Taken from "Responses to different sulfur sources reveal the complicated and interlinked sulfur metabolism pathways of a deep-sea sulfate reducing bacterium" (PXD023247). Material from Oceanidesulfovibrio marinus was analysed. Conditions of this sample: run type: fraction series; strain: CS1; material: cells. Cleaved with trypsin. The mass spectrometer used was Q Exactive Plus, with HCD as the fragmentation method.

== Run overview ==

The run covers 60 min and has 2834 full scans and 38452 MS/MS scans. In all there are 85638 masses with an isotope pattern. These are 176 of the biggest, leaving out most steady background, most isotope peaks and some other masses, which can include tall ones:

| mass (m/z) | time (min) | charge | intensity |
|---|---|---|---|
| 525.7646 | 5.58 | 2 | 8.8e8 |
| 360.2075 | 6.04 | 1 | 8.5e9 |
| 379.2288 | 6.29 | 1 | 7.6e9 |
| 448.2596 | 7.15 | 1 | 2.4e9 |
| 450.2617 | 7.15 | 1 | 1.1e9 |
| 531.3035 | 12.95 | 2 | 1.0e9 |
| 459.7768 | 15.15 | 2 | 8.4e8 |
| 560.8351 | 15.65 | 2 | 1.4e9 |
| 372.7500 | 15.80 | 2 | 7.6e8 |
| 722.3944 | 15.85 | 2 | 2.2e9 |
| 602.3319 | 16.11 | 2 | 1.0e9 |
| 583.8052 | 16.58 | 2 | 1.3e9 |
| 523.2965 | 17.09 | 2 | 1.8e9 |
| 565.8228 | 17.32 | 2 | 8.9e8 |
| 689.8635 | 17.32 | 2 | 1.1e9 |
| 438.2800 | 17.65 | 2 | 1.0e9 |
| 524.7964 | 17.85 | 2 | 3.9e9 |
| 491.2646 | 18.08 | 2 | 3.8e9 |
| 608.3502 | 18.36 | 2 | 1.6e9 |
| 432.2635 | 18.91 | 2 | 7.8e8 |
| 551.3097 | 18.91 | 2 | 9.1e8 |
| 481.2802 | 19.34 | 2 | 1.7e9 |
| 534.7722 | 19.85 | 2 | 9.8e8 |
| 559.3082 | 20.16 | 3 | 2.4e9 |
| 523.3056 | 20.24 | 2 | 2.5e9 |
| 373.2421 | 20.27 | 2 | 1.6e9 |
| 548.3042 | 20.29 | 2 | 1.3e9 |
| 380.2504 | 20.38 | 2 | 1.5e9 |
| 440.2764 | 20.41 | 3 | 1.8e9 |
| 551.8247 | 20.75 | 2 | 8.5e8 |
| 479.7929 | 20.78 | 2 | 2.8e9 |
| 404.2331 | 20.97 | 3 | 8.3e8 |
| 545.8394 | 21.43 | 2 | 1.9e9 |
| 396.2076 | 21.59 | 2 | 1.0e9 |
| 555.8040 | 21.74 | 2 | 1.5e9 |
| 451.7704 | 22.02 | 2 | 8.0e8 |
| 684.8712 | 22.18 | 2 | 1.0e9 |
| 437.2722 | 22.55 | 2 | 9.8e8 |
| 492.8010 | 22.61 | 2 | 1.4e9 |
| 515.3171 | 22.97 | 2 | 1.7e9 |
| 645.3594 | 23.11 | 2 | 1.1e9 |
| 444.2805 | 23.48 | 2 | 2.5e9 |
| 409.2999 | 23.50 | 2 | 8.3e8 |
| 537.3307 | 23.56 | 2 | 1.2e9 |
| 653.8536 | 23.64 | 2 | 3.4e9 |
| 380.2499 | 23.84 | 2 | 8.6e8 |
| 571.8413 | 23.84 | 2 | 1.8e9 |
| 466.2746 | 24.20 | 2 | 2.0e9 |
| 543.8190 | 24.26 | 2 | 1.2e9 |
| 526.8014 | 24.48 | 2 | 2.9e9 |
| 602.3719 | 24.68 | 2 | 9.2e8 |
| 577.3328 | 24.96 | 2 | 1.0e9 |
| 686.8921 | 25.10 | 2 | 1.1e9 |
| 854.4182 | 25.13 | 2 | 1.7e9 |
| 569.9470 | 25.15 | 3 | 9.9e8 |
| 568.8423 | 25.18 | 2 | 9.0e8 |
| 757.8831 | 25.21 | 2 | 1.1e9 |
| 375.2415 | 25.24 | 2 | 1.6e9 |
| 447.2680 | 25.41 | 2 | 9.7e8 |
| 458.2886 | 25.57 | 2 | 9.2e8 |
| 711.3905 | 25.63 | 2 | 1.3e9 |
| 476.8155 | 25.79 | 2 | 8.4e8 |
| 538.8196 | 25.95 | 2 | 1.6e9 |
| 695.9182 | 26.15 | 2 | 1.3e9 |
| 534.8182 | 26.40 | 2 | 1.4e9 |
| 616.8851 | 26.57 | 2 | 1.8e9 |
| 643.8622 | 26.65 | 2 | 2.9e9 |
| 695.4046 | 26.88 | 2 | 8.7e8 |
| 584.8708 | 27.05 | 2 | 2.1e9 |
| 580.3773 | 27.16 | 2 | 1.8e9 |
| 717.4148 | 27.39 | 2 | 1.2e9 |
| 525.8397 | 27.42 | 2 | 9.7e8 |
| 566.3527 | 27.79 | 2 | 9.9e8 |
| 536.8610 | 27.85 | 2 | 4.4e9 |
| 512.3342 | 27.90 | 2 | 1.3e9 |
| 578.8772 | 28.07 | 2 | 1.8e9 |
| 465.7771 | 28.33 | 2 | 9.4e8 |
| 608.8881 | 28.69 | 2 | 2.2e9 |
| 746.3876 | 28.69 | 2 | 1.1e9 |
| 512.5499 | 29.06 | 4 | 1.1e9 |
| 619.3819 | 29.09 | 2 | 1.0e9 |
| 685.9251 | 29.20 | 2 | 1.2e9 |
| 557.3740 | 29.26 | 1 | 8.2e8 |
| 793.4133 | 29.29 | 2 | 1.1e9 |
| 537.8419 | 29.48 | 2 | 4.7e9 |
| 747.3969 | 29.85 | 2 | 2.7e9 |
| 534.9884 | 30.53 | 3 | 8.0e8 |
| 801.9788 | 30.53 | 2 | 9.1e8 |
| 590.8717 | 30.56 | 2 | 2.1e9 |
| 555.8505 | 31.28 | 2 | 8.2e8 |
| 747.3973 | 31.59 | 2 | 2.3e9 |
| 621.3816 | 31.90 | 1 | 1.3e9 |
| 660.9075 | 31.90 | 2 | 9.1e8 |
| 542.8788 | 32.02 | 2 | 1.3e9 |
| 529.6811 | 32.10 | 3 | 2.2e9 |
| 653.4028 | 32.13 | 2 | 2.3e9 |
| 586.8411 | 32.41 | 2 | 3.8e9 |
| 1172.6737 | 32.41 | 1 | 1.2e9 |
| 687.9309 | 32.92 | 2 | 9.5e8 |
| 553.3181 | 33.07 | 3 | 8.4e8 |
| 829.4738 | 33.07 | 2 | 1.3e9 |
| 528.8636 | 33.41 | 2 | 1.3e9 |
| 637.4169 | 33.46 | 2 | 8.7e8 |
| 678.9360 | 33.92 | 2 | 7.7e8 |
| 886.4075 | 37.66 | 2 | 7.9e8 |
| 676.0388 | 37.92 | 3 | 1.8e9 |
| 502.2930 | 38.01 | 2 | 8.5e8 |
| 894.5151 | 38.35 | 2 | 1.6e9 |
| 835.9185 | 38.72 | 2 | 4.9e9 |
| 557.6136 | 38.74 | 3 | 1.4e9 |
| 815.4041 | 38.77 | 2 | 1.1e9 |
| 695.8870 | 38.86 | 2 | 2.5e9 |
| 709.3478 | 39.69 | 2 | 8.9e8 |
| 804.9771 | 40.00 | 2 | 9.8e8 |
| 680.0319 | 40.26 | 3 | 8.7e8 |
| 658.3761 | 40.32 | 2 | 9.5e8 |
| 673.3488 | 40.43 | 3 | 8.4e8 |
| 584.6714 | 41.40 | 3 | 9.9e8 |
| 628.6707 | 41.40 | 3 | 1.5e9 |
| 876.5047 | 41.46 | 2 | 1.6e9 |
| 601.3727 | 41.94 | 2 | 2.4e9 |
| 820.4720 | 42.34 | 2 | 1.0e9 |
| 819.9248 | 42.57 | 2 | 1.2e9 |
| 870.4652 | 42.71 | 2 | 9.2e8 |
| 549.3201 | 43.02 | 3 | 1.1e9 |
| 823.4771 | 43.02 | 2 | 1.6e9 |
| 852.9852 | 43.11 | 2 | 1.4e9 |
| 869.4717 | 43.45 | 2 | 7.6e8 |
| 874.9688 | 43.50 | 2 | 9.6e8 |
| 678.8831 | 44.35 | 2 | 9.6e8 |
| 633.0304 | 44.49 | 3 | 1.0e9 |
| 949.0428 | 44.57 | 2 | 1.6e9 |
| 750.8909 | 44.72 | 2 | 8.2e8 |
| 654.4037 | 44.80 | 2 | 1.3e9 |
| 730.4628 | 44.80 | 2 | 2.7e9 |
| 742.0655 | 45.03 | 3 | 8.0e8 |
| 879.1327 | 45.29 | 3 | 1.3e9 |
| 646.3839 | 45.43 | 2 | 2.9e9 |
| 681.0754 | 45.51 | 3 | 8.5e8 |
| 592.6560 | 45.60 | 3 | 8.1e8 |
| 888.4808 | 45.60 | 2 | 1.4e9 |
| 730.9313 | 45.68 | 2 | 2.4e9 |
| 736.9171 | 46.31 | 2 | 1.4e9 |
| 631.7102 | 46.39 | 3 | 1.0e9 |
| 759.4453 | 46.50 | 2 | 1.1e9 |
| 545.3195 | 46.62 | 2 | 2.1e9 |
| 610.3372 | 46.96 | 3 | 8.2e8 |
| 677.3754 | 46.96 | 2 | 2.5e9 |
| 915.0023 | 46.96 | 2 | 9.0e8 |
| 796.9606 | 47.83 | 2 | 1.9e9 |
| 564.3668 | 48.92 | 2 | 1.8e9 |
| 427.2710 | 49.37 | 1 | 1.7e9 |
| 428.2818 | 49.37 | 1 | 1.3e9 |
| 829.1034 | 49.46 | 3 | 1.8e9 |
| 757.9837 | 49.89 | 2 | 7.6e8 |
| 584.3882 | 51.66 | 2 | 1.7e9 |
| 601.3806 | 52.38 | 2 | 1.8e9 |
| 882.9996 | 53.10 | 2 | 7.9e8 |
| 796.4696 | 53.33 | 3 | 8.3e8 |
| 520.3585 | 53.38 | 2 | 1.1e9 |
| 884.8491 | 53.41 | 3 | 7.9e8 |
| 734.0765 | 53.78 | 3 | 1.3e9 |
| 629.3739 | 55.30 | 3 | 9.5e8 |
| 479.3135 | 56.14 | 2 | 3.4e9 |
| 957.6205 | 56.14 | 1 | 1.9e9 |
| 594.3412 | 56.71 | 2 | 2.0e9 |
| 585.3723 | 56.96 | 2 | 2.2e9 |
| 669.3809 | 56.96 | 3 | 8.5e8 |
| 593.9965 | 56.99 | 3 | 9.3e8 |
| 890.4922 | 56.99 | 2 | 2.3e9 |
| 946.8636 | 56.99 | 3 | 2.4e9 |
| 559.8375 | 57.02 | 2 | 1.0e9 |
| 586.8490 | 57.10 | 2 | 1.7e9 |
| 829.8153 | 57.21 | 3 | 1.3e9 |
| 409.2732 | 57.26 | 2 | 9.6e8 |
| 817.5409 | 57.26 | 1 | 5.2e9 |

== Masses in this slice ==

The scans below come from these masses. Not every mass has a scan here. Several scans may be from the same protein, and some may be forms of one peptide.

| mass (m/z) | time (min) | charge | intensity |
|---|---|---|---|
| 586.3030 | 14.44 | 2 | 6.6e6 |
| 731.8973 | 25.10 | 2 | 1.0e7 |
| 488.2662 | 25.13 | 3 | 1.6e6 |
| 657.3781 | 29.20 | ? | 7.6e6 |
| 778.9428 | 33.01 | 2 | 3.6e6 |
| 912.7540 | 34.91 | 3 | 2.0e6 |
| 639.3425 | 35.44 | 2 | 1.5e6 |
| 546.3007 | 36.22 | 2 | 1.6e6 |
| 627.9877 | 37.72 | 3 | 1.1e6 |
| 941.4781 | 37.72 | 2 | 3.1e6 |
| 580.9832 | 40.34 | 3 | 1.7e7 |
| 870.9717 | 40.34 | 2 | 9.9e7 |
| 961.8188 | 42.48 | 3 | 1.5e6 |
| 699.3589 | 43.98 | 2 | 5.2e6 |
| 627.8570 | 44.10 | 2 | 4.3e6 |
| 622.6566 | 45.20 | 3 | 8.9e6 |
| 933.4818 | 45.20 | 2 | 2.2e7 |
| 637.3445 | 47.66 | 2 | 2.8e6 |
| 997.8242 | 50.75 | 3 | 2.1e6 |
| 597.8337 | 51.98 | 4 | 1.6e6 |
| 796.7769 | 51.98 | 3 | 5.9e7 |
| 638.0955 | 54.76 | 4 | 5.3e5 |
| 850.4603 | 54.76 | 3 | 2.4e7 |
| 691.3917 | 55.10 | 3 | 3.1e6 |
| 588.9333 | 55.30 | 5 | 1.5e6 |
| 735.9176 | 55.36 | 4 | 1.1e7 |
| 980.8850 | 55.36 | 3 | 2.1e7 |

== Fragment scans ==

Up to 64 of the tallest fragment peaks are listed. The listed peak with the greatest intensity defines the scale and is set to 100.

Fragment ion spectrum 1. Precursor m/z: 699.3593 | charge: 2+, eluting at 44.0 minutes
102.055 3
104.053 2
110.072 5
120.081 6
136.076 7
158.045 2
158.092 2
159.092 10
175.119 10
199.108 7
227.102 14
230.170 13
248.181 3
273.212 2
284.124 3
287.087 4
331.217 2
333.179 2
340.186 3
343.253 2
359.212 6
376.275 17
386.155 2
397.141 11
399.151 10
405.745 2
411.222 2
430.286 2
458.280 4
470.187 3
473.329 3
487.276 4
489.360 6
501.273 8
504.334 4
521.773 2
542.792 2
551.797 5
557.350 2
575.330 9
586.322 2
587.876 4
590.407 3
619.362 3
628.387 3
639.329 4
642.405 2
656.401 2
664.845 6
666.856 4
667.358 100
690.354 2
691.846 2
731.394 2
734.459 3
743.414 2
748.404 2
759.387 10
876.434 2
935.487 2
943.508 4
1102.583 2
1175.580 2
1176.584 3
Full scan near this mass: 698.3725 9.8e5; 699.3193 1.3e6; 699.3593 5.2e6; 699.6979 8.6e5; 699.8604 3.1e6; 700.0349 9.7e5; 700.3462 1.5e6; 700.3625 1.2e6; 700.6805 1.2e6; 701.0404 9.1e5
Labelled peaks: Imm-E at 102.055, Imm-M at 104.053, Imm-F at 120.081, y1-NH3 at 158.092, Imm-W at 159.092, y1 at 175.119, whole tag at 230.170, a1 at 331.217, b1 at 359.212, a2 at 430.286, b2 at 458.280, y5-CH4SO at 575.330, y5 at 639.329, parent-CH4SO++ at 667.358, parent-H2O++ at 690.354, a4 at 731.394, b4 at 759.387, y7-CH4SO at 876.434
Leading candidate: [+229.1629]-EVWDM[+15.9949]FGIR - 99%
Source protein: Multifunctional fusion protein (nuoB, A0ABX6NNN2)

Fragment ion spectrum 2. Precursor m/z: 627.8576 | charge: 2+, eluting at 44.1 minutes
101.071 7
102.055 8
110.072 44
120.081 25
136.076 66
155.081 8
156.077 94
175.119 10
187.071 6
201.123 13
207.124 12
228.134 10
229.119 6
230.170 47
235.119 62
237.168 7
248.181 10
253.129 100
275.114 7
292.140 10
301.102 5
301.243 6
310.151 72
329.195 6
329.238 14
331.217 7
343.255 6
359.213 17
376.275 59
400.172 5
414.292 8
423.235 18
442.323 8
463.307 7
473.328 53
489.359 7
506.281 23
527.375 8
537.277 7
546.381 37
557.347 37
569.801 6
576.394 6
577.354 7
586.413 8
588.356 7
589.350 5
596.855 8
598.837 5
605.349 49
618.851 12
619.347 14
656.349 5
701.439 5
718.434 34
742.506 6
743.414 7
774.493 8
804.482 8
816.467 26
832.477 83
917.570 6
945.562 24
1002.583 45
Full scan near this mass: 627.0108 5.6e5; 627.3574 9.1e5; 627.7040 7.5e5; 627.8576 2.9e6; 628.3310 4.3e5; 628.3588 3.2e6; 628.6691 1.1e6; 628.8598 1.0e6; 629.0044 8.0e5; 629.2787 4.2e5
Labelled peaks: Imm-E at 102.055, Imm-H at 110.072, Imm-F at 120.081, int. GP at 155.081, y1 at 156.077, int. LN at 228.134, whole tag at 230.170, y2-H2O at 235.119, y2 at 253.129, y3-H2O at 292.140, y3 at 310.151, a1 at 331.217, b1 at 359.213, y4 at 423.235, b2 at 506.281, y5 at 537.277, a3 at 577.354, b3 at 605.349, parent-H2O++ at 618.851, parent-NH3++ at 619.347, b4 at 718.434, a5 at 804.482, b5 at 832.477, a6 at 917.570, b6 at 945.562, b7 at 1002.583
Leading candidate: [+229.1629]-EFVLNIGPH - 99%
Source protein: Multifunctional fusion protein (nuoB, A0ABX6NNN2)

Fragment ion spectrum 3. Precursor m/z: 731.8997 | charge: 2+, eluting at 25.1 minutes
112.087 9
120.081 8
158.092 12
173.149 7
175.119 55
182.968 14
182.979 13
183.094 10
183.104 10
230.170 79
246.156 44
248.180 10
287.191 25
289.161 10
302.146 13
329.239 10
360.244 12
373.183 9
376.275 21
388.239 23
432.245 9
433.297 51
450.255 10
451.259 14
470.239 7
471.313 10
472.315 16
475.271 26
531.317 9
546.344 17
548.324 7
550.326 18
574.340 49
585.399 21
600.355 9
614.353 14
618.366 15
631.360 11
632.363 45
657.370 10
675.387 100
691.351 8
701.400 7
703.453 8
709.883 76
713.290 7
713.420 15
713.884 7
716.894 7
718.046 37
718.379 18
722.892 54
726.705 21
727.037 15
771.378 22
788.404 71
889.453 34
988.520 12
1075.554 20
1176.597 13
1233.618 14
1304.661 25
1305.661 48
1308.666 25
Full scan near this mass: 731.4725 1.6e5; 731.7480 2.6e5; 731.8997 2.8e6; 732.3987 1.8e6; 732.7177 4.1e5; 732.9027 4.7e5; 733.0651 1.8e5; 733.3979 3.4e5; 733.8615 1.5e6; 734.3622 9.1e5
Labelled peaks: Imm-R-NH3 at 112.087, Imm-F at 120.081, y1-NH3 at 158.092, y1 at 175.119, whole tag at 230.170, b1 at 287.191, y3-NH3 at 302.146, a2 at 360.244, y4-NH3 at 373.183, b2 at 388.239, int. PPGFA at 470.239, b3 at 475.271, a4 at 546.344, b4 at 574.340, b5-H2O at 657.370, b5 at 675.387, y7 at 691.351, parent-H2O++ at 722.892, y8-NH3 at 771.378, y8 at 788.404, y9 at 889.453, y10 at 988.520, y11 at 1075.554, y12 at 1176.597
Leading candidate: [+229.1629]-GTSVTPPGFAGSR - 99%
Source protein: Multifunctional fusion protein (nuoB, A0ABX6NNN2)

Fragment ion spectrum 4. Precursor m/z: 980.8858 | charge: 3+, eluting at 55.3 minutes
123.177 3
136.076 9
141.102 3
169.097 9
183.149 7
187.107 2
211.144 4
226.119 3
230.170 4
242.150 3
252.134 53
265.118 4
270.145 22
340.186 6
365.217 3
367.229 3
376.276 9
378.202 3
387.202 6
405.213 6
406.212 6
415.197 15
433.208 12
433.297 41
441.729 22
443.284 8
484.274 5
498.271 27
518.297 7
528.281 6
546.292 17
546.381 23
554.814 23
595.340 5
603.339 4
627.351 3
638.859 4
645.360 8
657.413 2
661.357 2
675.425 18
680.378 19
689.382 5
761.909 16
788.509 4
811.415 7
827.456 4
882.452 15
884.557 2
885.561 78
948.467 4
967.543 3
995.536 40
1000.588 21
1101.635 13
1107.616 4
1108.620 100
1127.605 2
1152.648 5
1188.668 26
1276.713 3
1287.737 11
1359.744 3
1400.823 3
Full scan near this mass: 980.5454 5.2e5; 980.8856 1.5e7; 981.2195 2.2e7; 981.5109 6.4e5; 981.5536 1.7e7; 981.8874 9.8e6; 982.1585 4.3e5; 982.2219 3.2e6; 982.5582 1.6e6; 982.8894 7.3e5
Labelled peaks: Imm-Y at 136.076, int. PA-CO at 141.102, int. PA at 169.097, int. IP-CO at 183.149, int. VS at 187.107, int. IP at 211.144, whole tag at 230.170, int. PAT-H2O at 252.134, int. TY at 265.118, int. PAT at 270.145, int. PIE at 340.186, b1 at 367.229, y1 at 376.276, int. TYL at 378.202, b5++ at 406.212, int. PATY at 433.208, y2 at 433.297, b6++ at 441.729, y6++ at 443.284, b7++ at 498.271, int. PATYL at 546.292, y3 at 546.381, b8++ at 554.814, b3 at 595.340, b9++ at 603.339, b10++ at 638.859, int. PATYLV at 645.360, y4-H2O at 657.413, y4 at 675.425, b11-H2O++ at 680.378, b11++ at 689.382, b12-H2O++ at 761.909, y5 at 788.509, b5 at 811.415, b13++ at 827.456, b6 at 882.452, y6 at 885.561, a7 at 967.543, b7 at 995.536, y7 at 1000.588, y8 at 1101.635, b8 at 1108.620, y9 at 1188.668, b10 at 1276.713, y10 at 1287.737, b11-H2O at 1359.744, y11 at 1400.823
Leading candidate: [+229.1629]-HIDTDAIIPATYLVSTDPIELGK[+229.1629] - 99%
Source protein: 3-isopropylmalate dehydratase small subunit (leuD, A0A6P1ZJS0)

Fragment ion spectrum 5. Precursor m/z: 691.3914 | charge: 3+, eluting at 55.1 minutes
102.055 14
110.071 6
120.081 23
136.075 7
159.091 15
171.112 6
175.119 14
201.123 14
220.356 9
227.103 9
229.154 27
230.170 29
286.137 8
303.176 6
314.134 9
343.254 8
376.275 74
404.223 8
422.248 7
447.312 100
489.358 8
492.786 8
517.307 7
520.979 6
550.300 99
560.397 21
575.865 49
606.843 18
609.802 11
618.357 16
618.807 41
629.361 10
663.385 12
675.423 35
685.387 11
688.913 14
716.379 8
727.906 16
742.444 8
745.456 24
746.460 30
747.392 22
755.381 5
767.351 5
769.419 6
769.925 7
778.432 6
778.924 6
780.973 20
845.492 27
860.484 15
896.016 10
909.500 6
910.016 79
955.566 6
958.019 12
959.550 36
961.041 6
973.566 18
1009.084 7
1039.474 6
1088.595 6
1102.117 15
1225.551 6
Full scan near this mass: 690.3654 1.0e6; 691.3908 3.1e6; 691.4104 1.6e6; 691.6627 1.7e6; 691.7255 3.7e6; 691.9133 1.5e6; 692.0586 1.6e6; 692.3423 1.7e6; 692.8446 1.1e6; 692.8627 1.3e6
Labelled peaks: Imm-E at 102.055, y1 at 175.119, whole tag at 230.170, y3 at 303.176, y4 at 404.223, b6++ at 492.786, y5 at 517.307, b7++ at 550.300, b8++ at 606.843, y6 at 618.357, b9++ at 663.385, parent-H2O+++ at 685.387, b10++ at 727.906, y7 at 747.392, b4-NH3 at 755.381, b11-H2O++ at 769.419, b11-H2O++ iso1 at 769.925, b11++ at 778.432, y8 at 860.484, y9-H2O at 955.566, y9 at 973.566, y10 at 1088.595
Leading candidate: [+229.1629]-EREQVLDIIETITGAR - 99%
Source protein: Multifunctional fusion protein (nuoB, A0ABX6NNN2)

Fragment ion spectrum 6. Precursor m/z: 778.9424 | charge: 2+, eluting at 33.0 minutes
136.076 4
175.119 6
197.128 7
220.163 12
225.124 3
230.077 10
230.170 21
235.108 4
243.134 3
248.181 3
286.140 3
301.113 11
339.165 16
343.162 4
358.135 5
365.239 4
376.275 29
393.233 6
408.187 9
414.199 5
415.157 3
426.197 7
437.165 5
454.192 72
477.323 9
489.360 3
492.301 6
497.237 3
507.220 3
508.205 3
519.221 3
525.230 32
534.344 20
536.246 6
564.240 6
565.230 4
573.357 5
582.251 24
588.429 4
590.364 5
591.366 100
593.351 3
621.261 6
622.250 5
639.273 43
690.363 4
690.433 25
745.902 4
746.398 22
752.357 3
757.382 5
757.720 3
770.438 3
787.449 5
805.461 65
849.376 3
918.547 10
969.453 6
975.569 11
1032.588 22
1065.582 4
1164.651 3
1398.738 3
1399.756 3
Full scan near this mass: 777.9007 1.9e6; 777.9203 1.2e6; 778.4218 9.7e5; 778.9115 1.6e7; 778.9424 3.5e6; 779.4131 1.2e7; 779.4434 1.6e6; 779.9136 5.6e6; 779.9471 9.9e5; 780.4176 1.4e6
Labelled peaks: nothing assigned
Leading candidate: no reliable match

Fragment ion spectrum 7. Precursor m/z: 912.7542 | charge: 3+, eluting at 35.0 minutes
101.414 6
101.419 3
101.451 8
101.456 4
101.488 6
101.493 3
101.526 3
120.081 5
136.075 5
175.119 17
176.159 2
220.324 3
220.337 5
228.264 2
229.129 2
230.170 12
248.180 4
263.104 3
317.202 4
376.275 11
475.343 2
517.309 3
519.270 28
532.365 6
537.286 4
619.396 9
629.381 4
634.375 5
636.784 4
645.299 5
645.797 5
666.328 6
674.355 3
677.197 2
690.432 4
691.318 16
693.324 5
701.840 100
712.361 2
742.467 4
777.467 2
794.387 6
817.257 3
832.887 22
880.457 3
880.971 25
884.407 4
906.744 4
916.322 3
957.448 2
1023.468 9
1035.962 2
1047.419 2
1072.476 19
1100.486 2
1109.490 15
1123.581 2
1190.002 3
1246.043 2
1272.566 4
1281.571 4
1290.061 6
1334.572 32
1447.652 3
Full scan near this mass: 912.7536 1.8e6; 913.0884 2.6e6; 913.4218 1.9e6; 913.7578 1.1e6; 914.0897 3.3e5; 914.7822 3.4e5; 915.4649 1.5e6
Labelled peaks: Imm-F at 120.081, Imm-Y at 136.075, y1 at 175.119, y2-NH3 at 229.129, whole tag at 230.170, int. DF at 263.104, b1 at 317.202, y4 at 519.270, b3 at 537.286, y11-NH3++ at 636.784, y11++ at 645.299, y11++ iso1 at 645.797, b4 at 666.328, y6 at 691.318, y12-NH3++ at 693.324, y12++ at 701.840, b5 at 794.387, y14++ at 832.887, parent-H2O+++ at 906.744, b6 at 957.448, b15++ at 1023.468, y17++ at 1035.962, b7 at 1072.476, y18++ at 1100.486, b17++ at 1109.490, b19++ at 1246.043, y11-NH3 at 1272.566, b20++ at 1281.571, b9 at 1334.572, b10 at 1447.652
Leading candidate: [+229.1629]-SGYEQYDFDIPTREDGDC[+57.0215]LAR - 99%
Source protein: Multifunctional fusion protein (nuoB, A0ABX6NNN2)

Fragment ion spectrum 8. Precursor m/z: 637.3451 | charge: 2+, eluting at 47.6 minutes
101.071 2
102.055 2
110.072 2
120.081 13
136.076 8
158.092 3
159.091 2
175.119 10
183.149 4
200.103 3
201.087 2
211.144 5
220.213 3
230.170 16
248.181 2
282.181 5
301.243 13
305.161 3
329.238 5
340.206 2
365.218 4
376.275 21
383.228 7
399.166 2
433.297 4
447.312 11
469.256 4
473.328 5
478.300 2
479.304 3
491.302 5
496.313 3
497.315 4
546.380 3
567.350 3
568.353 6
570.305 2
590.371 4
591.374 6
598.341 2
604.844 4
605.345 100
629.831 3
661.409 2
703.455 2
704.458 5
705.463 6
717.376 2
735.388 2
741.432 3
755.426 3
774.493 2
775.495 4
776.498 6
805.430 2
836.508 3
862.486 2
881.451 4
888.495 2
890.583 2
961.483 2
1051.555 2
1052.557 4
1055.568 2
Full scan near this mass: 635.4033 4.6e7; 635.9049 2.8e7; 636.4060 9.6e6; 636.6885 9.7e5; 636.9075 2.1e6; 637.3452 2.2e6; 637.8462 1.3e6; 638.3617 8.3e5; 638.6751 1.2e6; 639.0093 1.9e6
Labelled peaks: Imm-E at 102.055, Imm-F at 120.081, y1-NH3 at 158.092, y1 at 175.119, whole tag at 230.170, a1 at 301.243, y2-NH3 at 305.161, b1 at 329.238, y3 at 469.256, parent-CH4SO++ at 605.345, b5-CH4SO at 741.432, b5 at 805.430, y7-CH4SO at 881.451
Leading candidate: [+229.1629]-VM[+15.9949]LSEFFR - 25%
Source protein: Multifunctional fusion protein (nuoB, A0ABX6NNN2), if the peptide is right

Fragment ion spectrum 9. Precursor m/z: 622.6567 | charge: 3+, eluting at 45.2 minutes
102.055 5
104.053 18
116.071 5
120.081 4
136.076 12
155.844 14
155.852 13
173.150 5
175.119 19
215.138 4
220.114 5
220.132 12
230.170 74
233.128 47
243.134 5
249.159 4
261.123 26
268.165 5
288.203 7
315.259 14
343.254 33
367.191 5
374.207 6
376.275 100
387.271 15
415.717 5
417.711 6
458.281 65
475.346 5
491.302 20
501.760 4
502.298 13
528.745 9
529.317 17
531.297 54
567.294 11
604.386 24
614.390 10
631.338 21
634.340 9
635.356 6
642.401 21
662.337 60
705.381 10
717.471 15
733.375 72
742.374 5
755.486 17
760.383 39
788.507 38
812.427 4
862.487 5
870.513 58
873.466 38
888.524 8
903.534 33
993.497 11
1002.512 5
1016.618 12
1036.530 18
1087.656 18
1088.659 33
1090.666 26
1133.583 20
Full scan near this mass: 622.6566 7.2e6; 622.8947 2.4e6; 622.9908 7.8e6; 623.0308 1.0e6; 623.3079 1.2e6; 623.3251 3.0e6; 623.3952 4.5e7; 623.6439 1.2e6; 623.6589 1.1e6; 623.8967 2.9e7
Labelled peaks: Imm-E at 102.055, Imm-M at 104.053, Imm-Y at 136.076, y1 at 175.119, whole tag at 230.170, y2 at 288.203, int. PYL at 374.207, y3 at 387.271, y4 at 502.298, b3 at 531.297, y9++ at 567.294, y5 at 631.338, a4 at 634.340, b4 at 662.337, a5 at 705.381, b5 at 733.375, y6-H2O at 742.374, y6 at 760.383, y7 at 873.466, b7 at 993.497, y8 at 1036.530, y9 at 1133.583
Leading candidate: [+229.1629]-ATEMAPYLEEDVLR - 99%
Source protein: Multifunctional fusion protein (nuoB, A0ABX6NNN2)

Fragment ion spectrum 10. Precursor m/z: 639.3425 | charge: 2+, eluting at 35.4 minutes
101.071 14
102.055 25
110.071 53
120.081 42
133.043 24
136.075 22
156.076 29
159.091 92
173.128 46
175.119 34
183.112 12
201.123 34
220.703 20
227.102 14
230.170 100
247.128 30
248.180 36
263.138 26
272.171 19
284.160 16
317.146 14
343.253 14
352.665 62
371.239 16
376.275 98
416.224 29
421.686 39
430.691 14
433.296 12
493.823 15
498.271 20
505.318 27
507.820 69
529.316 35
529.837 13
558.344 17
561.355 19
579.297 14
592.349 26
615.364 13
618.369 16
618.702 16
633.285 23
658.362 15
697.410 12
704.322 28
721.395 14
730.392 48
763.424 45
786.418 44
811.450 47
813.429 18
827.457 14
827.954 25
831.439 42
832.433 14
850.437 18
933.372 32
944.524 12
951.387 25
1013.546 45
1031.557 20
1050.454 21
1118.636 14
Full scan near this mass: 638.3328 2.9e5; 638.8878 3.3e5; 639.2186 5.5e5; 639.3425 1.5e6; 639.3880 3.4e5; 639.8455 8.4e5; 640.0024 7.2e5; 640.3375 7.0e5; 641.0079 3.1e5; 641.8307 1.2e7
Labelled peaks: Imm-Q at 101.071, whole tag at 230.170, y2 at 247.128, b1 at 343.253, b3 at 558.344, b4 at 615.364, b5 at 730.392, b6-H2O at 813.429, b6 at 831.439, b7 at 944.524, b8-H2O at 1013.546, b8 at 1031.557
Leading candidate: [+229.1629]-ISQGDTLSID - 90%
Source protein: 3-isopropylmalate dehydratase small subunit (leuD, A0A6P1ZJS0)

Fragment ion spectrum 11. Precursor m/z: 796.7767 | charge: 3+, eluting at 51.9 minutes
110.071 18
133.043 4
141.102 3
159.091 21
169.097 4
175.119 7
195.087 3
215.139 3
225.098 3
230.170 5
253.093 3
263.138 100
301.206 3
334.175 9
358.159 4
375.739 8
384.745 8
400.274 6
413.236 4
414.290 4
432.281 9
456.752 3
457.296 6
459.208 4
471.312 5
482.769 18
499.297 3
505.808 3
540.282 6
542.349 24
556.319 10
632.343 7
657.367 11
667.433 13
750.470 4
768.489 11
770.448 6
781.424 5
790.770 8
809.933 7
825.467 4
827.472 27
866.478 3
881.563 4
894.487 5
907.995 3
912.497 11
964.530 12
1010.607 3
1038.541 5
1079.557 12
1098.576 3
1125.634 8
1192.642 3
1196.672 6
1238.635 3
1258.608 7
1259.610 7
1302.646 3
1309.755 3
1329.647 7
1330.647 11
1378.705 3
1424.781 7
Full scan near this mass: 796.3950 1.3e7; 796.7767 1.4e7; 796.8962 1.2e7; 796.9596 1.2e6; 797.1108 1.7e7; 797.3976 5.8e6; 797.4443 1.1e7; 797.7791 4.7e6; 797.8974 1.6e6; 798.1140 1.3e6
Labelled peaks: Imm-H at 110.071, y1 at 175.119, int. HG at 195.087, int. IT at 215.139, int. DH-CO at 225.098, whole tag at 230.170, int. DH at 253.093, int. LED at 358.159, b2 at 400.274, b3 at 457.296, int. TLED at 459.208, y9++ at 482.769, y4 at 499.297, y10++ at 540.282, y5 at 556.319, y12++ at 632.343, y6 at 657.367, b5 at 667.433, b6-H2O at 750.470, y7 at 770.448, b13++ at 781.424, parent-H2O+++ at 790.770, b14++ at 809.933, y8 at 827.472, b15++ at 866.478, b7 at 881.563, b16-H2O++ at 907.995, y9 at 964.530, b8 at 1010.607, y10 at 1079.557, b9 at 1125.634, y11 at 1192.642, b10 at 1196.672, b11 at 1309.755, y13 at 1378.705, b12 at 1424.781
Leading candidate: [+229.1629]-GIGPITLEDAIDHGLTGPNLR - 99%
Source protein: Multifunctional fusion protein (nuoB, A0ABX6NNN2)

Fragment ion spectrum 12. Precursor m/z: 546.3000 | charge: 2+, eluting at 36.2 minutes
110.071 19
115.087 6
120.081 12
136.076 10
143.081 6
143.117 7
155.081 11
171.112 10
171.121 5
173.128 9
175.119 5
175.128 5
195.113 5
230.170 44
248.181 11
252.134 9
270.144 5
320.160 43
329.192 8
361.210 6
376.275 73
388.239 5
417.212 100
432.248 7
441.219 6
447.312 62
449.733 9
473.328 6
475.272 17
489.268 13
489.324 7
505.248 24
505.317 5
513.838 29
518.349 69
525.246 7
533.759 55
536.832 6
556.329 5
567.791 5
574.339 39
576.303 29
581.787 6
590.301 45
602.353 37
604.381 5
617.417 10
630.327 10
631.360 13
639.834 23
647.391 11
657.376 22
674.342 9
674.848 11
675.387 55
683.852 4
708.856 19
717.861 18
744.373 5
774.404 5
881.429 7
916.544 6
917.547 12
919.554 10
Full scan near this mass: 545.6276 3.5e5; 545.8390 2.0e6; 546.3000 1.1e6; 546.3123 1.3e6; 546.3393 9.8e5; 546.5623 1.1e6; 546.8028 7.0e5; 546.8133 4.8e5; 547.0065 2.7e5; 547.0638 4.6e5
Compared with scan 3, this peptide measures about 371.20 Da lighter. Recurring here: that scan's b2, b3, b4 and b5. Shifted by that mass: that scan's y7 to 320.160 (y3 here), y8 to 417.212 (y4 here).
Labelled peaks: Imm-F at 120.081, whole tag at 230.170, int. PPG at 252.134, y3 at 320.160, b2 at 388.239, y4 at 417.212, b3 at 475.272, b4-H2O at 556.329, b4 at 574.339, a5 at 647.391, b5-H2O at 657.376, b5 at 675.387
Leading candidate: [+229.1629]-GTSVTPPGF - 98%
Source protein: Multifunctional fusion protein (nuoB, A0ABX6NNN2)

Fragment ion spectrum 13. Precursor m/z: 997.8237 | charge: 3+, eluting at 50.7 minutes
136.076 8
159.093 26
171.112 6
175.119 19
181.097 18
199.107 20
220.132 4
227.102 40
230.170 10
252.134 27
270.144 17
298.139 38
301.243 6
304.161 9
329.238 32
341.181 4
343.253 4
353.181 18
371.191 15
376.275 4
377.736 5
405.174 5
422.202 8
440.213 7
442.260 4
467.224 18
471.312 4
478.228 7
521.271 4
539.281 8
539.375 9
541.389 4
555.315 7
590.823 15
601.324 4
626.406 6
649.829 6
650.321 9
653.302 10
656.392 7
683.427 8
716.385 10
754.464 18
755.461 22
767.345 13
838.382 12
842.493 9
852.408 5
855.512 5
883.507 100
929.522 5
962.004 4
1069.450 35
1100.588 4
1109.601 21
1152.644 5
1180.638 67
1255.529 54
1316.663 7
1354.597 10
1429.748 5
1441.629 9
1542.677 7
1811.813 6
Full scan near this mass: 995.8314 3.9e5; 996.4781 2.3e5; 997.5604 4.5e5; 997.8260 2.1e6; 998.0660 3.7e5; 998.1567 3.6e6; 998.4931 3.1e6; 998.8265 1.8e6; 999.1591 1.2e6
Labelled peaks: Imm-Y at 136.076, Imm-W at 159.093, int. PT-CO at 171.112, y1 at 175.119, int. PT-H2O at 181.097, int. PT at 199.107, int. EP at 227.102, whole tag at 230.170, int. APT-H2O at 252.134, int. APT at 270.144, int. AEP at 298.139, a1 at 301.243, y2 at 304.161, b1 at 329.238, int. APTA at 341.181, int. PTAT at 371.191, y3 at 467.224, b3 at 539.375, b4 at 626.406, y4 at 653.302, b5 at 683.427, b6 at 754.464, y5 at 767.345, y6 at 838.382, a7 at 855.512, b7 at 883.507, y8 at 1069.450, b9 at 1109.601, a10 at 1152.644, b10 at 1180.638, y9 at 1255.529, y10 at 1354.597, y11 at 1441.629, y12 at 1542.677, y15 at 1811.813
Leading candidate: [+229.1629]-VPLSGAEPEAPTATSVWAC[+57.0215]ANWYER - 99%
Source protein: Multifunctional fusion protein (nuoB, A0ABX6NNN2)

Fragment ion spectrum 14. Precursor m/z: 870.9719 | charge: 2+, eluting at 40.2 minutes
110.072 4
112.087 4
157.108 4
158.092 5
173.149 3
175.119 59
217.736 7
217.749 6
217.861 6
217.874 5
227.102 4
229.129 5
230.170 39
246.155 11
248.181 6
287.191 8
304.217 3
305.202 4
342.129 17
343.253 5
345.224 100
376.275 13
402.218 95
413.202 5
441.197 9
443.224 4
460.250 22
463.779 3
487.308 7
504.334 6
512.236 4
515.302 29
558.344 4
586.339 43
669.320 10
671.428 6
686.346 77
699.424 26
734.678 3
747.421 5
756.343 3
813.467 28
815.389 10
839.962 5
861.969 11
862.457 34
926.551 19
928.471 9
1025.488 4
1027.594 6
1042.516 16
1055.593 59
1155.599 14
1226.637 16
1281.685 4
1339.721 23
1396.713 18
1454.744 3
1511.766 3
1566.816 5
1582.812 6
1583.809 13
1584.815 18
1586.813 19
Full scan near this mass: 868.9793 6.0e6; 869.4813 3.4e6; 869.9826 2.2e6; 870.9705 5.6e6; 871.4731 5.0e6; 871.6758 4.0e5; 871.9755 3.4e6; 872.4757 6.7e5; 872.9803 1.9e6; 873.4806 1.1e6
Labelled peaks: Imm-R-NH3 at 112.087, y1-H2O at 157.108, y1-NH3 at 158.092, y1 at 175.119, int. EP at 227.102, y2-NH3 at 229.129, whole tag at 230.170, y2 at 246.155, b1 at 287.191, int. PED at 342.129, y3 at 345.224, b2 at 402.218, int. PEDV at 441.197, y4-NH3 at 443.224, y4 at 460.250, a3 at 487.308, int. PEDVA at 512.236, b3 at 515.302, a4 at 558.344, b4 at 586.339, y6-NH3 at 669.320, a5 at 671.428, y6 at 686.346, b5 at 699.424, b6 at 813.467, y7 at 815.389, parent-H2O++ at 861.969, parent-NH3++ at 862.457, b7 at 926.551, y8 at 928.471, y9-NH3 at 1025.488, a8 at 1027.594, y9 at 1042.516, b8 at 1055.593, y10 at 1155.599, y11 at 1226.637, b10 at 1281.685, y12 at 1339.721, b11 at 1396.713, y13 at 1454.744, b13 at 1566.816
Leading candidate: [+229.1629]-GDIALNLEPEDVAR - 99%
Source protein: indole-3-glycerol-phosphate synthase (E8L03_13425, A0ABX6NGZ5)

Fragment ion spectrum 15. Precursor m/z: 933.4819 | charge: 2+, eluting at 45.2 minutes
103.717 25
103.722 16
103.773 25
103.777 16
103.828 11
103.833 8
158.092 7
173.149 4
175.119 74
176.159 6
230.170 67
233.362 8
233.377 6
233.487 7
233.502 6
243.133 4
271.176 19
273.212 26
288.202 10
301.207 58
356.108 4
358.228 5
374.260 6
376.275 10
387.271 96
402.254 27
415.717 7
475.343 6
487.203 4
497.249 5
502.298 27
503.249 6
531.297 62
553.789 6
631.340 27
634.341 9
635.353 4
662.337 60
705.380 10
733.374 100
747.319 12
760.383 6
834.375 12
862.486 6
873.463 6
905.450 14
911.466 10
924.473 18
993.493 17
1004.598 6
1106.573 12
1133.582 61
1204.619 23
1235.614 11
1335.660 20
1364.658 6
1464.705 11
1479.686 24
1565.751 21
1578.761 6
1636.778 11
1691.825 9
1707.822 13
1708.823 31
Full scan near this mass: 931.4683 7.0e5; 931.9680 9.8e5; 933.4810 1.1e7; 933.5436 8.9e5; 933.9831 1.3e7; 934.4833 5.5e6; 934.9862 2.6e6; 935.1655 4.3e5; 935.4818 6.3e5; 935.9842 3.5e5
Same neutral mass as scan 9, in a different charge state and at about the same time. Recurring here: that scan's y1, y2, y3, y4, y5, y6, y7 and y9.
Labelled peaks: y1-NH3 at 158.092, y1 at 175.119, whole tag at 230.170, int. LE at 243.133, y2-NH3 at 271.176, a1 at 273.212, y2 at 288.202, b1 at 301.207, a2 at 374.260, y3 at 387.271, b2 at 402.254, int. LEED at 487.203, y4 at 502.298, int. PYLE at 503.249, b3 at 531.297, y5 at 631.340, a4 at 634.341, b4 at 662.337, a5 at 705.380, b5 at 733.374, int. PYLEED at 747.319, y6 at 760.383, y7 at 873.463, parent-H2O++ at 924.473, b7 at 993.493, b8 at 1106.573, y9 at 1133.582, y10 at 1204.619, b9 at 1235.614, y11 at 1335.660, b10 at 1364.658, y12 at 1464.705, b11 at 1479.686, y13 at 1565.751, b12 at 1578.761, b13 at 1691.825
Leading candidate: [+229.1629]-ATEMAPYLEEDVLR - 99%
Source protein: Multifunctional fusion protein (nuoB, A0ABX6NNN2)

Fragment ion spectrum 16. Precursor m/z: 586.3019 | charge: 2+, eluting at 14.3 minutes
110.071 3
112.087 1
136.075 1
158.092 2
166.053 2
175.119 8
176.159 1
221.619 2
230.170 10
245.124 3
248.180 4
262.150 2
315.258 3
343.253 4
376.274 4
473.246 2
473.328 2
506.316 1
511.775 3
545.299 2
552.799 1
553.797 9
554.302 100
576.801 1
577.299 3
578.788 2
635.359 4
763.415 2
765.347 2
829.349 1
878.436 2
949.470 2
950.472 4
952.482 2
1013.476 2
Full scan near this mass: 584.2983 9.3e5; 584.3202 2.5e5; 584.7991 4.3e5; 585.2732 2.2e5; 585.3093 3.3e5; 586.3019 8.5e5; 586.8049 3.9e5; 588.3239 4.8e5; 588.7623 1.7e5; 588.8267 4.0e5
Labelled peaks: Imm-R-NH3 at 112.087, Imm-Y at 136.075, y1-NH3 at 158.092, y1 at 175.119, whole tag at 230.170, y2-NH3 at 245.124, y2 at 262.150, a1 at 315.258, b1 at 343.253, y4-CH4SO at 473.246, b2 at 506.316, parent-CH4SO++ at 554.302, parent-H2O++ at 577.299, b3 at 635.359, b4 at 763.415, y6-CH4SO at 765.347, y6 at 829.349
Leading candidate: [+229.1629]-IYEQM[+15.9949]SR - 99%
Source protein: Multifunctional fusion protein (nuoB, A0ABX6NNN2)

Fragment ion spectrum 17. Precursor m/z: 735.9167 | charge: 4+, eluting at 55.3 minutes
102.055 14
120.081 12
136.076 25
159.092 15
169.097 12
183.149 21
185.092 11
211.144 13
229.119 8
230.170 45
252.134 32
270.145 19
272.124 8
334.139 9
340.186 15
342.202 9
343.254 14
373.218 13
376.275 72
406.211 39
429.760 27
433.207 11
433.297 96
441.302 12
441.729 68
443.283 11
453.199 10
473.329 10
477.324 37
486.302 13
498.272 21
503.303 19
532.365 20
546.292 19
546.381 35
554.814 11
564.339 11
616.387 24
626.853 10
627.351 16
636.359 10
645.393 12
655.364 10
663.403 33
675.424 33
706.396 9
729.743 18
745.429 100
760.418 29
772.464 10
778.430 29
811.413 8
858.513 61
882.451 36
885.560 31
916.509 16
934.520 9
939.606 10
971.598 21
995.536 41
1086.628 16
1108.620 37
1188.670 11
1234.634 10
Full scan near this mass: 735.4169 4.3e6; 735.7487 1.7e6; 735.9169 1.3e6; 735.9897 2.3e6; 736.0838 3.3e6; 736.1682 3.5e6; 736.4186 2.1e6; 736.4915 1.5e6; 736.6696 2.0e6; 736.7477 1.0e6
Same neutral mass as scan 4, at another charge and at about the same time. The peaks in common include scan 4's b8++, y1, y2, y3, y4, y6, y6++ and y9.
Labelled peaks: Imm-E at 102.055, Imm-Y at 136.076, whole tag at 230.170, int. PAT-H2O at 252.134, int. PAT at 270.145, int. PIE at 340.186, y1 at 376.275, b5++ at 406.211, int. PATY at 433.207, y2 at 433.297, b6++ at 441.729, y6++ at 443.283, b7++ at 498.272, int. PATYL at 546.292, y3 at 546.381, b8++ at 554.814, y4 at 675.424, b5 at 811.413, b6 at 882.451, y6 at 885.560, b7 at 995.536, b8 at 1108.620, y9 at 1188.670
Leading candidate: [+229.1629]-HIDTDAIIPATYLVSTDPIELGK[+229.1629] - 90%
Source protein: 3-isopropylmalate dehydratase small subunit (leuD, A0A6P1ZJS0)

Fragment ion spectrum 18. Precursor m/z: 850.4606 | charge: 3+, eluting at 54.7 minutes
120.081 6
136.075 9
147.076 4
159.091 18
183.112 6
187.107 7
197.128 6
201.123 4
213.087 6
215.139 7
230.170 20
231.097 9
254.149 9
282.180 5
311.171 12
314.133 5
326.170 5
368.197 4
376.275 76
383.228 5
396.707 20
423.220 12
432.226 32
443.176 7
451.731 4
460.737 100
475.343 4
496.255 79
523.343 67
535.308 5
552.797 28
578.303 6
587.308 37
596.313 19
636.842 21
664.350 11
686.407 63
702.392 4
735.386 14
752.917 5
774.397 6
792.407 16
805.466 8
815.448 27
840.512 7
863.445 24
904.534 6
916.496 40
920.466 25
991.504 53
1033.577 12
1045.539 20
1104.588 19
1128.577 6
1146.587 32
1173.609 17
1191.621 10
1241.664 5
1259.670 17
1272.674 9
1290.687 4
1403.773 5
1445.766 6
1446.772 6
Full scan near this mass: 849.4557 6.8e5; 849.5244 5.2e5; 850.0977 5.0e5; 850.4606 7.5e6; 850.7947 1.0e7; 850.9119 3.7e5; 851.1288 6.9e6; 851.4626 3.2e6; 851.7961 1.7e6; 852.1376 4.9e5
Labelled peaks: Imm-F at 120.081, Imm-Y at 136.075, int. IS-H2O at 183.112, int. SV at 187.107, int. LT-H2O at 197.128, int. IS at 201.123, int. TE-H2O at 213.087, int. LT at 215.139, whole tag at 230.170, int. TE at 231.097, y1 at 376.275, y2 at 523.343, b3 at 535.308, b4 at 664.350, y3 at 686.407, b5 at 735.386, b6-H2O at 774.397, b6 at 792.407, y4 at 815.448, b7 at 863.445, y5 at 916.496, b8 at 920.466, b9 at 991.504, y6 at 1045.539, b10 at 1104.588, y7-H2O at 1128.577, y7 at 1146.587, b11-H2O at 1173.609, b11 at 1191.621, y8-H2O at 1241.664, y8 at 1259.670, b12-H2O at 1272.674, b12 at 1290.687, b13 at 1403.773, y10 at 1445.766, y10 iso1 at 1446.772
Leading candidate: [+229.1629]-AYAEAGAGAISVLTETEYFK[+229.1629] - 99%
Source protein: indole-3-glycerol-phosphate synthase (E8L03_13425, A0ABX6NGZ5)

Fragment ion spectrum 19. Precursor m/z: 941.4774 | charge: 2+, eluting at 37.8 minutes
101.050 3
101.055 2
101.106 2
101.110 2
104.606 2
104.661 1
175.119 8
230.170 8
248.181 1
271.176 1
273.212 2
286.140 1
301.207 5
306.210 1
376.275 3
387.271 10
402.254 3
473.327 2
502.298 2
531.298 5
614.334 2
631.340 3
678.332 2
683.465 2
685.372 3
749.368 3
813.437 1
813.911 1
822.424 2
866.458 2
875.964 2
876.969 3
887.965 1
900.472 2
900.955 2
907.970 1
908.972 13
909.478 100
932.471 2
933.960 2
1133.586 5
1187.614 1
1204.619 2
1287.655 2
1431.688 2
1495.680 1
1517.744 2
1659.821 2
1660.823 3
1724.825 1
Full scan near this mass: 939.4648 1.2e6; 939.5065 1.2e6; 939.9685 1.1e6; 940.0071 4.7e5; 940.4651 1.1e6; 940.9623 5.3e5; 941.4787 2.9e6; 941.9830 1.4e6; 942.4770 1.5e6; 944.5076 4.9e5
Compared with scan 15, this peptide measures about 15.99 Da heavier. The peaks in common include that scan's b2, b3, y1, y3, y4, y5, y9 and y10. Shifted by that mass: that scan's b4 to 678.332, b5 to 749.368, b11 to 1495.680.
Labelled peaks: y1 at 175.119, whole tag at 230.170, y2-NH3 at 271.176, a1 at 273.212, b1 at 301.207, y3 at 387.271, b2 at 402.254, y4 at 502.298, b3 at 531.298, b4-CH4SO at 614.334, y5 at 631.340, b4 at 678.332, b5-CH4SO at 685.372, b5 at 749.368, parent-CH4SO++ at 909.478, parent-H2O++ at 932.471, y9 at 1133.586, b9-CH4SO at 1187.614, y10 at 1204.619, y11-CH4SO at 1287.655, b11-CH4SO at 1431.688, b11 at 1495.680, y13-CH4SO at 1517.744
Leading candidate: [+229.1629]-ATEM[+15.9949]APYLEEDVLR - 99%
Source protein: Multifunctional fusion protein (nuoB, A0ABX6NNN2)

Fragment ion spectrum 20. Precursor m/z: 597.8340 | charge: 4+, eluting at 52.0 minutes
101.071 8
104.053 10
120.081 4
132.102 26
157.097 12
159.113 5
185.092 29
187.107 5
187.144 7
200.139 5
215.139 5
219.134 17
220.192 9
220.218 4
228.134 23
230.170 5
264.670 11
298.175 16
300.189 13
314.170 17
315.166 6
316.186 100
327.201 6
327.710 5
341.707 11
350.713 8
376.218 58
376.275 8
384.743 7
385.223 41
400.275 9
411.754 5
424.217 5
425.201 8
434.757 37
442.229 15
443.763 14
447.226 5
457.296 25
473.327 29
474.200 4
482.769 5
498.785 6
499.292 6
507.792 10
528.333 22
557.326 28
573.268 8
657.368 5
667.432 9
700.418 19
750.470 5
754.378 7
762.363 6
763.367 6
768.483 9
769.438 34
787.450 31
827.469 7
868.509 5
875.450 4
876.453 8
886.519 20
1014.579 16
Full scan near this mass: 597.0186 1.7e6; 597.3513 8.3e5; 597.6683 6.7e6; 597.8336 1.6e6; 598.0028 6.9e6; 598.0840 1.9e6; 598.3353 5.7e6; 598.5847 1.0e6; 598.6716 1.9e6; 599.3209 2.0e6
Same neutral mass as scan 11, in a different charge state and at about the same time. Recurring here: scan 11's b2, b3, b5, y6, y8 and y9++.
Labelled peaks: whole tag at 230.170, y3-NH3 at 385.223, b2 at 400.275, b3 at 457.296, y9++ at 482.769, y6 at 657.368, b5 at 667.432, b6-H2O at 750.470, y14++ at 754.378, b6 at 768.483, y8 at 827.469
Leading candidate: [+229.1629]-GIGPITLEDAIDHGLTGPNLR - 90%
Source protein: Multifunctional fusion protein (nuoB, A0ABX6NNN2)

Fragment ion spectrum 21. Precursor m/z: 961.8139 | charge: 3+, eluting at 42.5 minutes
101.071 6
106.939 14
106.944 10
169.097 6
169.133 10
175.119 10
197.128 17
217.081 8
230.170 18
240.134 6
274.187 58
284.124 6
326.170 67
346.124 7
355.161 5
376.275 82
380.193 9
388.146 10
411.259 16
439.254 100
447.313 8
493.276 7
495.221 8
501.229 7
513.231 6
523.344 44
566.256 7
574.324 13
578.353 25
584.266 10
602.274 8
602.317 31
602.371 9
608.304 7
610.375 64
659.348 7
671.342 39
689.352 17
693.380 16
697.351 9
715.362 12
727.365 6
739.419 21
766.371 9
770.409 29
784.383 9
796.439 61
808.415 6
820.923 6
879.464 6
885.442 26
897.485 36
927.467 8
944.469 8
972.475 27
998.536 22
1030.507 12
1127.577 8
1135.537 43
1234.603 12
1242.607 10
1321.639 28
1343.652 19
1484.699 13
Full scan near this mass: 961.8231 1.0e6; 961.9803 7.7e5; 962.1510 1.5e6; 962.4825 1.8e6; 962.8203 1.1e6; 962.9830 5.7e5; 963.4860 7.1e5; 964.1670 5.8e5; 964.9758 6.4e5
Labelled peaks: Imm-Q at 101.071, whole tag at 230.170, int. PAA at 240.134, int. DPA at 284.124, int. IDP at 326.170, int. TDE at 346.124, int. DPAA at 355.161, y1 at 376.275, int. SQGD at 388.146, b5 at 501.229, y2 at 523.344, b6-H2O at 584.266, b6 at 602.274, y3 at 610.375, b7-H2O at 697.351, b7 at 715.362, y4 at 739.419, b8-H2O at 784.383, y5 at 796.439, y6 at 897.485, y16++ at 927.467, y7 at 998.536, b10 at 1030.507, y9 at 1242.607, y10 at 1343.652
Leading candidate: ISQGDTLSIDPAAGTITDETTGESFK[+229.1629] - 99%
Source protein: 3-isopropylmalate dehydratase small subunit (leuD, A0A6P1ZJS0)

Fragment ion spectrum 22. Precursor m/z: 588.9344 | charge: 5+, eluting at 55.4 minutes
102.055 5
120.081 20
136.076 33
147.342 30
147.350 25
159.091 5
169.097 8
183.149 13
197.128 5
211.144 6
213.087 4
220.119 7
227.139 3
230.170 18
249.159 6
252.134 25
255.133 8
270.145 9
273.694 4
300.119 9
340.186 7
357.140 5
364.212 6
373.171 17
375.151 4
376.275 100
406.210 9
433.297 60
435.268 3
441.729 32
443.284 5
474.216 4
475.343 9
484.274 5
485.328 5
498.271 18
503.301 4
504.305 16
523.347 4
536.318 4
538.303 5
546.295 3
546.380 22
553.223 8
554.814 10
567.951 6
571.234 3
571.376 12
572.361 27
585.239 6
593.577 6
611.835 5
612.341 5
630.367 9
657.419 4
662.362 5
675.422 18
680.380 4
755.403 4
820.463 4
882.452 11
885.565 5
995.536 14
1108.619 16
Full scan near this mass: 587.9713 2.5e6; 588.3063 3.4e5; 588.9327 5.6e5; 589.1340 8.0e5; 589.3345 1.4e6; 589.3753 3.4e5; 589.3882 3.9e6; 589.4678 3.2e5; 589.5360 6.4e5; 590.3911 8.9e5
The same neutral mass as scan 4, at another charge and at about the same time. The peaks in common include that scan's b8, b8++, y1, y2, y3, y4, y6 and y6++.
Labelled peaks: Imm-E at 102.055, Imm-Y at 136.076, int. PA at 169.097, int. IP-CO at 183.149, int. IP at 211.144, int. DP at 213.087, whole tag at 230.170, int. PAT-H2O at 252.134, int. PAT at 270.145, y3++ at 273.694, int. PIE at 340.186, y1 at 376.275, b5++ at 406.210, y2 at 433.297, b6++ at 441.729, y6++ at 443.284, b7++ at 498.271, int. PATYL at 546.295, y3 at 546.380, b8++ at 554.814, y4-H2O at 657.419, y4 at 675.422, b11-H2O++ at 680.380, b6 at 882.452, y6 at 885.565, b7 at 995.536, b8 at 1108.619
Leading candidate: [+229.1629]-HIDTDAIIPATYLVSTDPIELGK[+229.1629] - 90%
Source protein: 3-isopropylmalate dehydratase small subunit (leuD, A0A6P1ZJS0)

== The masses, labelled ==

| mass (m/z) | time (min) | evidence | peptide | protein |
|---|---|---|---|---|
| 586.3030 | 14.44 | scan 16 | [+229.1629]-IYEQM[+15.9949]SR | nuoB |
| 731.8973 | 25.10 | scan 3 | [+229.1629]-GTSVTPPGFAGSR | nuoB |
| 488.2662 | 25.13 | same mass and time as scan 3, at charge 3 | [+229.1629]-GTSVTPPGFAGSR | nuoB |
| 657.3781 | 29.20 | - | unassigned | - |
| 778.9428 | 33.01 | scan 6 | unassigned | - |
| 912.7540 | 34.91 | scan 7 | [+229.1629]-SGYEQYDFDIPTREDGDC[+57.0215]LAR | nuoB |
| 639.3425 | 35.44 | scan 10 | [+229.1629]-ISQGDTLSID | leuD |
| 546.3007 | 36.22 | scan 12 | [+229.1629]-GTSVTPPGF | nuoB |
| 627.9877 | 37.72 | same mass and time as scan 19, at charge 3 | [+229.1629]-ATEM[+15.9949]APYLEEDVLR | nuoB |
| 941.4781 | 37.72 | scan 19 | [+229.1629]-ATEM[+15.9949]APYLEEDVLR | nuoB |
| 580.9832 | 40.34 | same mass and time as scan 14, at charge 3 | [+229.1629]-GDIALNLEPEDVAR | indole-3-glycerol-phosphate synthase (A0ABX6NGZ5) |
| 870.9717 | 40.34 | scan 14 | [+229.1629]-GDIALNLEPEDVAR | indole-3-glycerol-phosphate synthase (A0ABX6NGZ5) |
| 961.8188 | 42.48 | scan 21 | ISQGDTLSIDPAAGTITDETTGESFK[+229.1629] | leuD |
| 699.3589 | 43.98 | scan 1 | [+229.1629]-EVWDM[+15.9949]FGIR | nuoB |
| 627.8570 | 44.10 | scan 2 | [+229.1629]-EFVLNIGPH | nuoB |
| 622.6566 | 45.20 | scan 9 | [+229.1629]-ATEMAPYLEEDVLR | nuoB |
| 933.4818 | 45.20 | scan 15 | [+229.1629]-ATEMAPYLEEDVLR | nuoB |
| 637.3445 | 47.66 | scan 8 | [+229.1629]-VM[+15.9949]LSEFFR (only a guess) | nuoB, if the peptide is right |
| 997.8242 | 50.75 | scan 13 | [+229.1629]-VPLSGAEPEAPTATSVWAC[+57.0215]ANWYER | nuoB |
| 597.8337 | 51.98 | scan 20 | [+229.1629]-GIGPITLEDAIDHGLTGPNLR | nuoB |
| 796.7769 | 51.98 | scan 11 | [+229.1629]-GIGPITLEDAIDHGLTGPNLR | nuoB |
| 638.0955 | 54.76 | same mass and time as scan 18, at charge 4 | [+229.1629]-AYAEAGAGAISVLTETEYFK[+229.1629] | indole-3-glycerol-phosphate synthase (A0ABX6NGZ5) |
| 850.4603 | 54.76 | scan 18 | [+229.1629]-AYAEAGAGAISVLTETEYFK[+229.1629] | indole-3-glycerol-phosphate synthase (A0ABX6NGZ5) |
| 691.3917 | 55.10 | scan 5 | [+229.1629]-EREQVLDIIETITGAR | nuoB |
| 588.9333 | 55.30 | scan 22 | [+229.1629]-HIDTDAIIPATYLVSTDPIELGK[+229.1629] | leuD |
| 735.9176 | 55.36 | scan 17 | [+229.1629]-HIDTDAIIPATYLVSTDPIELGK[+229.1629] | leuD |
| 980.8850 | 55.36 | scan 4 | [+229.1629]-HIDTDAIIPATYLVSTDPIELGK[+229.1629] | leuD |

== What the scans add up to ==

- Scans 1, 2, 3, 5, 7, 9, 11, 12, 13, 15, 16, 19 and 20: 10 peptides of Multifunctional fusion protein (nuoB, A0ABX6NNN2). These scans cover residues 80-86, 190-202, 310-343, 372-385, 407-415, 534-549, 602-622 and 637-657 of its 791 residues. Scan 8 may belong here too.
- Scans 4, 10, 17, 21 and 22: 3 peptides of 3-isopropylmalate dehydratase small subunit (leuD, A0A6P1ZJS0). These scans cover residues 15-37 and 114-139 of its 169 residues.
- Scans 14 and 18: 2 peptides of indole-3-glycerol-phosphate synthase (E8L03_13425, A0ABX6NGZ5). These scans cover residues 59-92 of its 255 residues.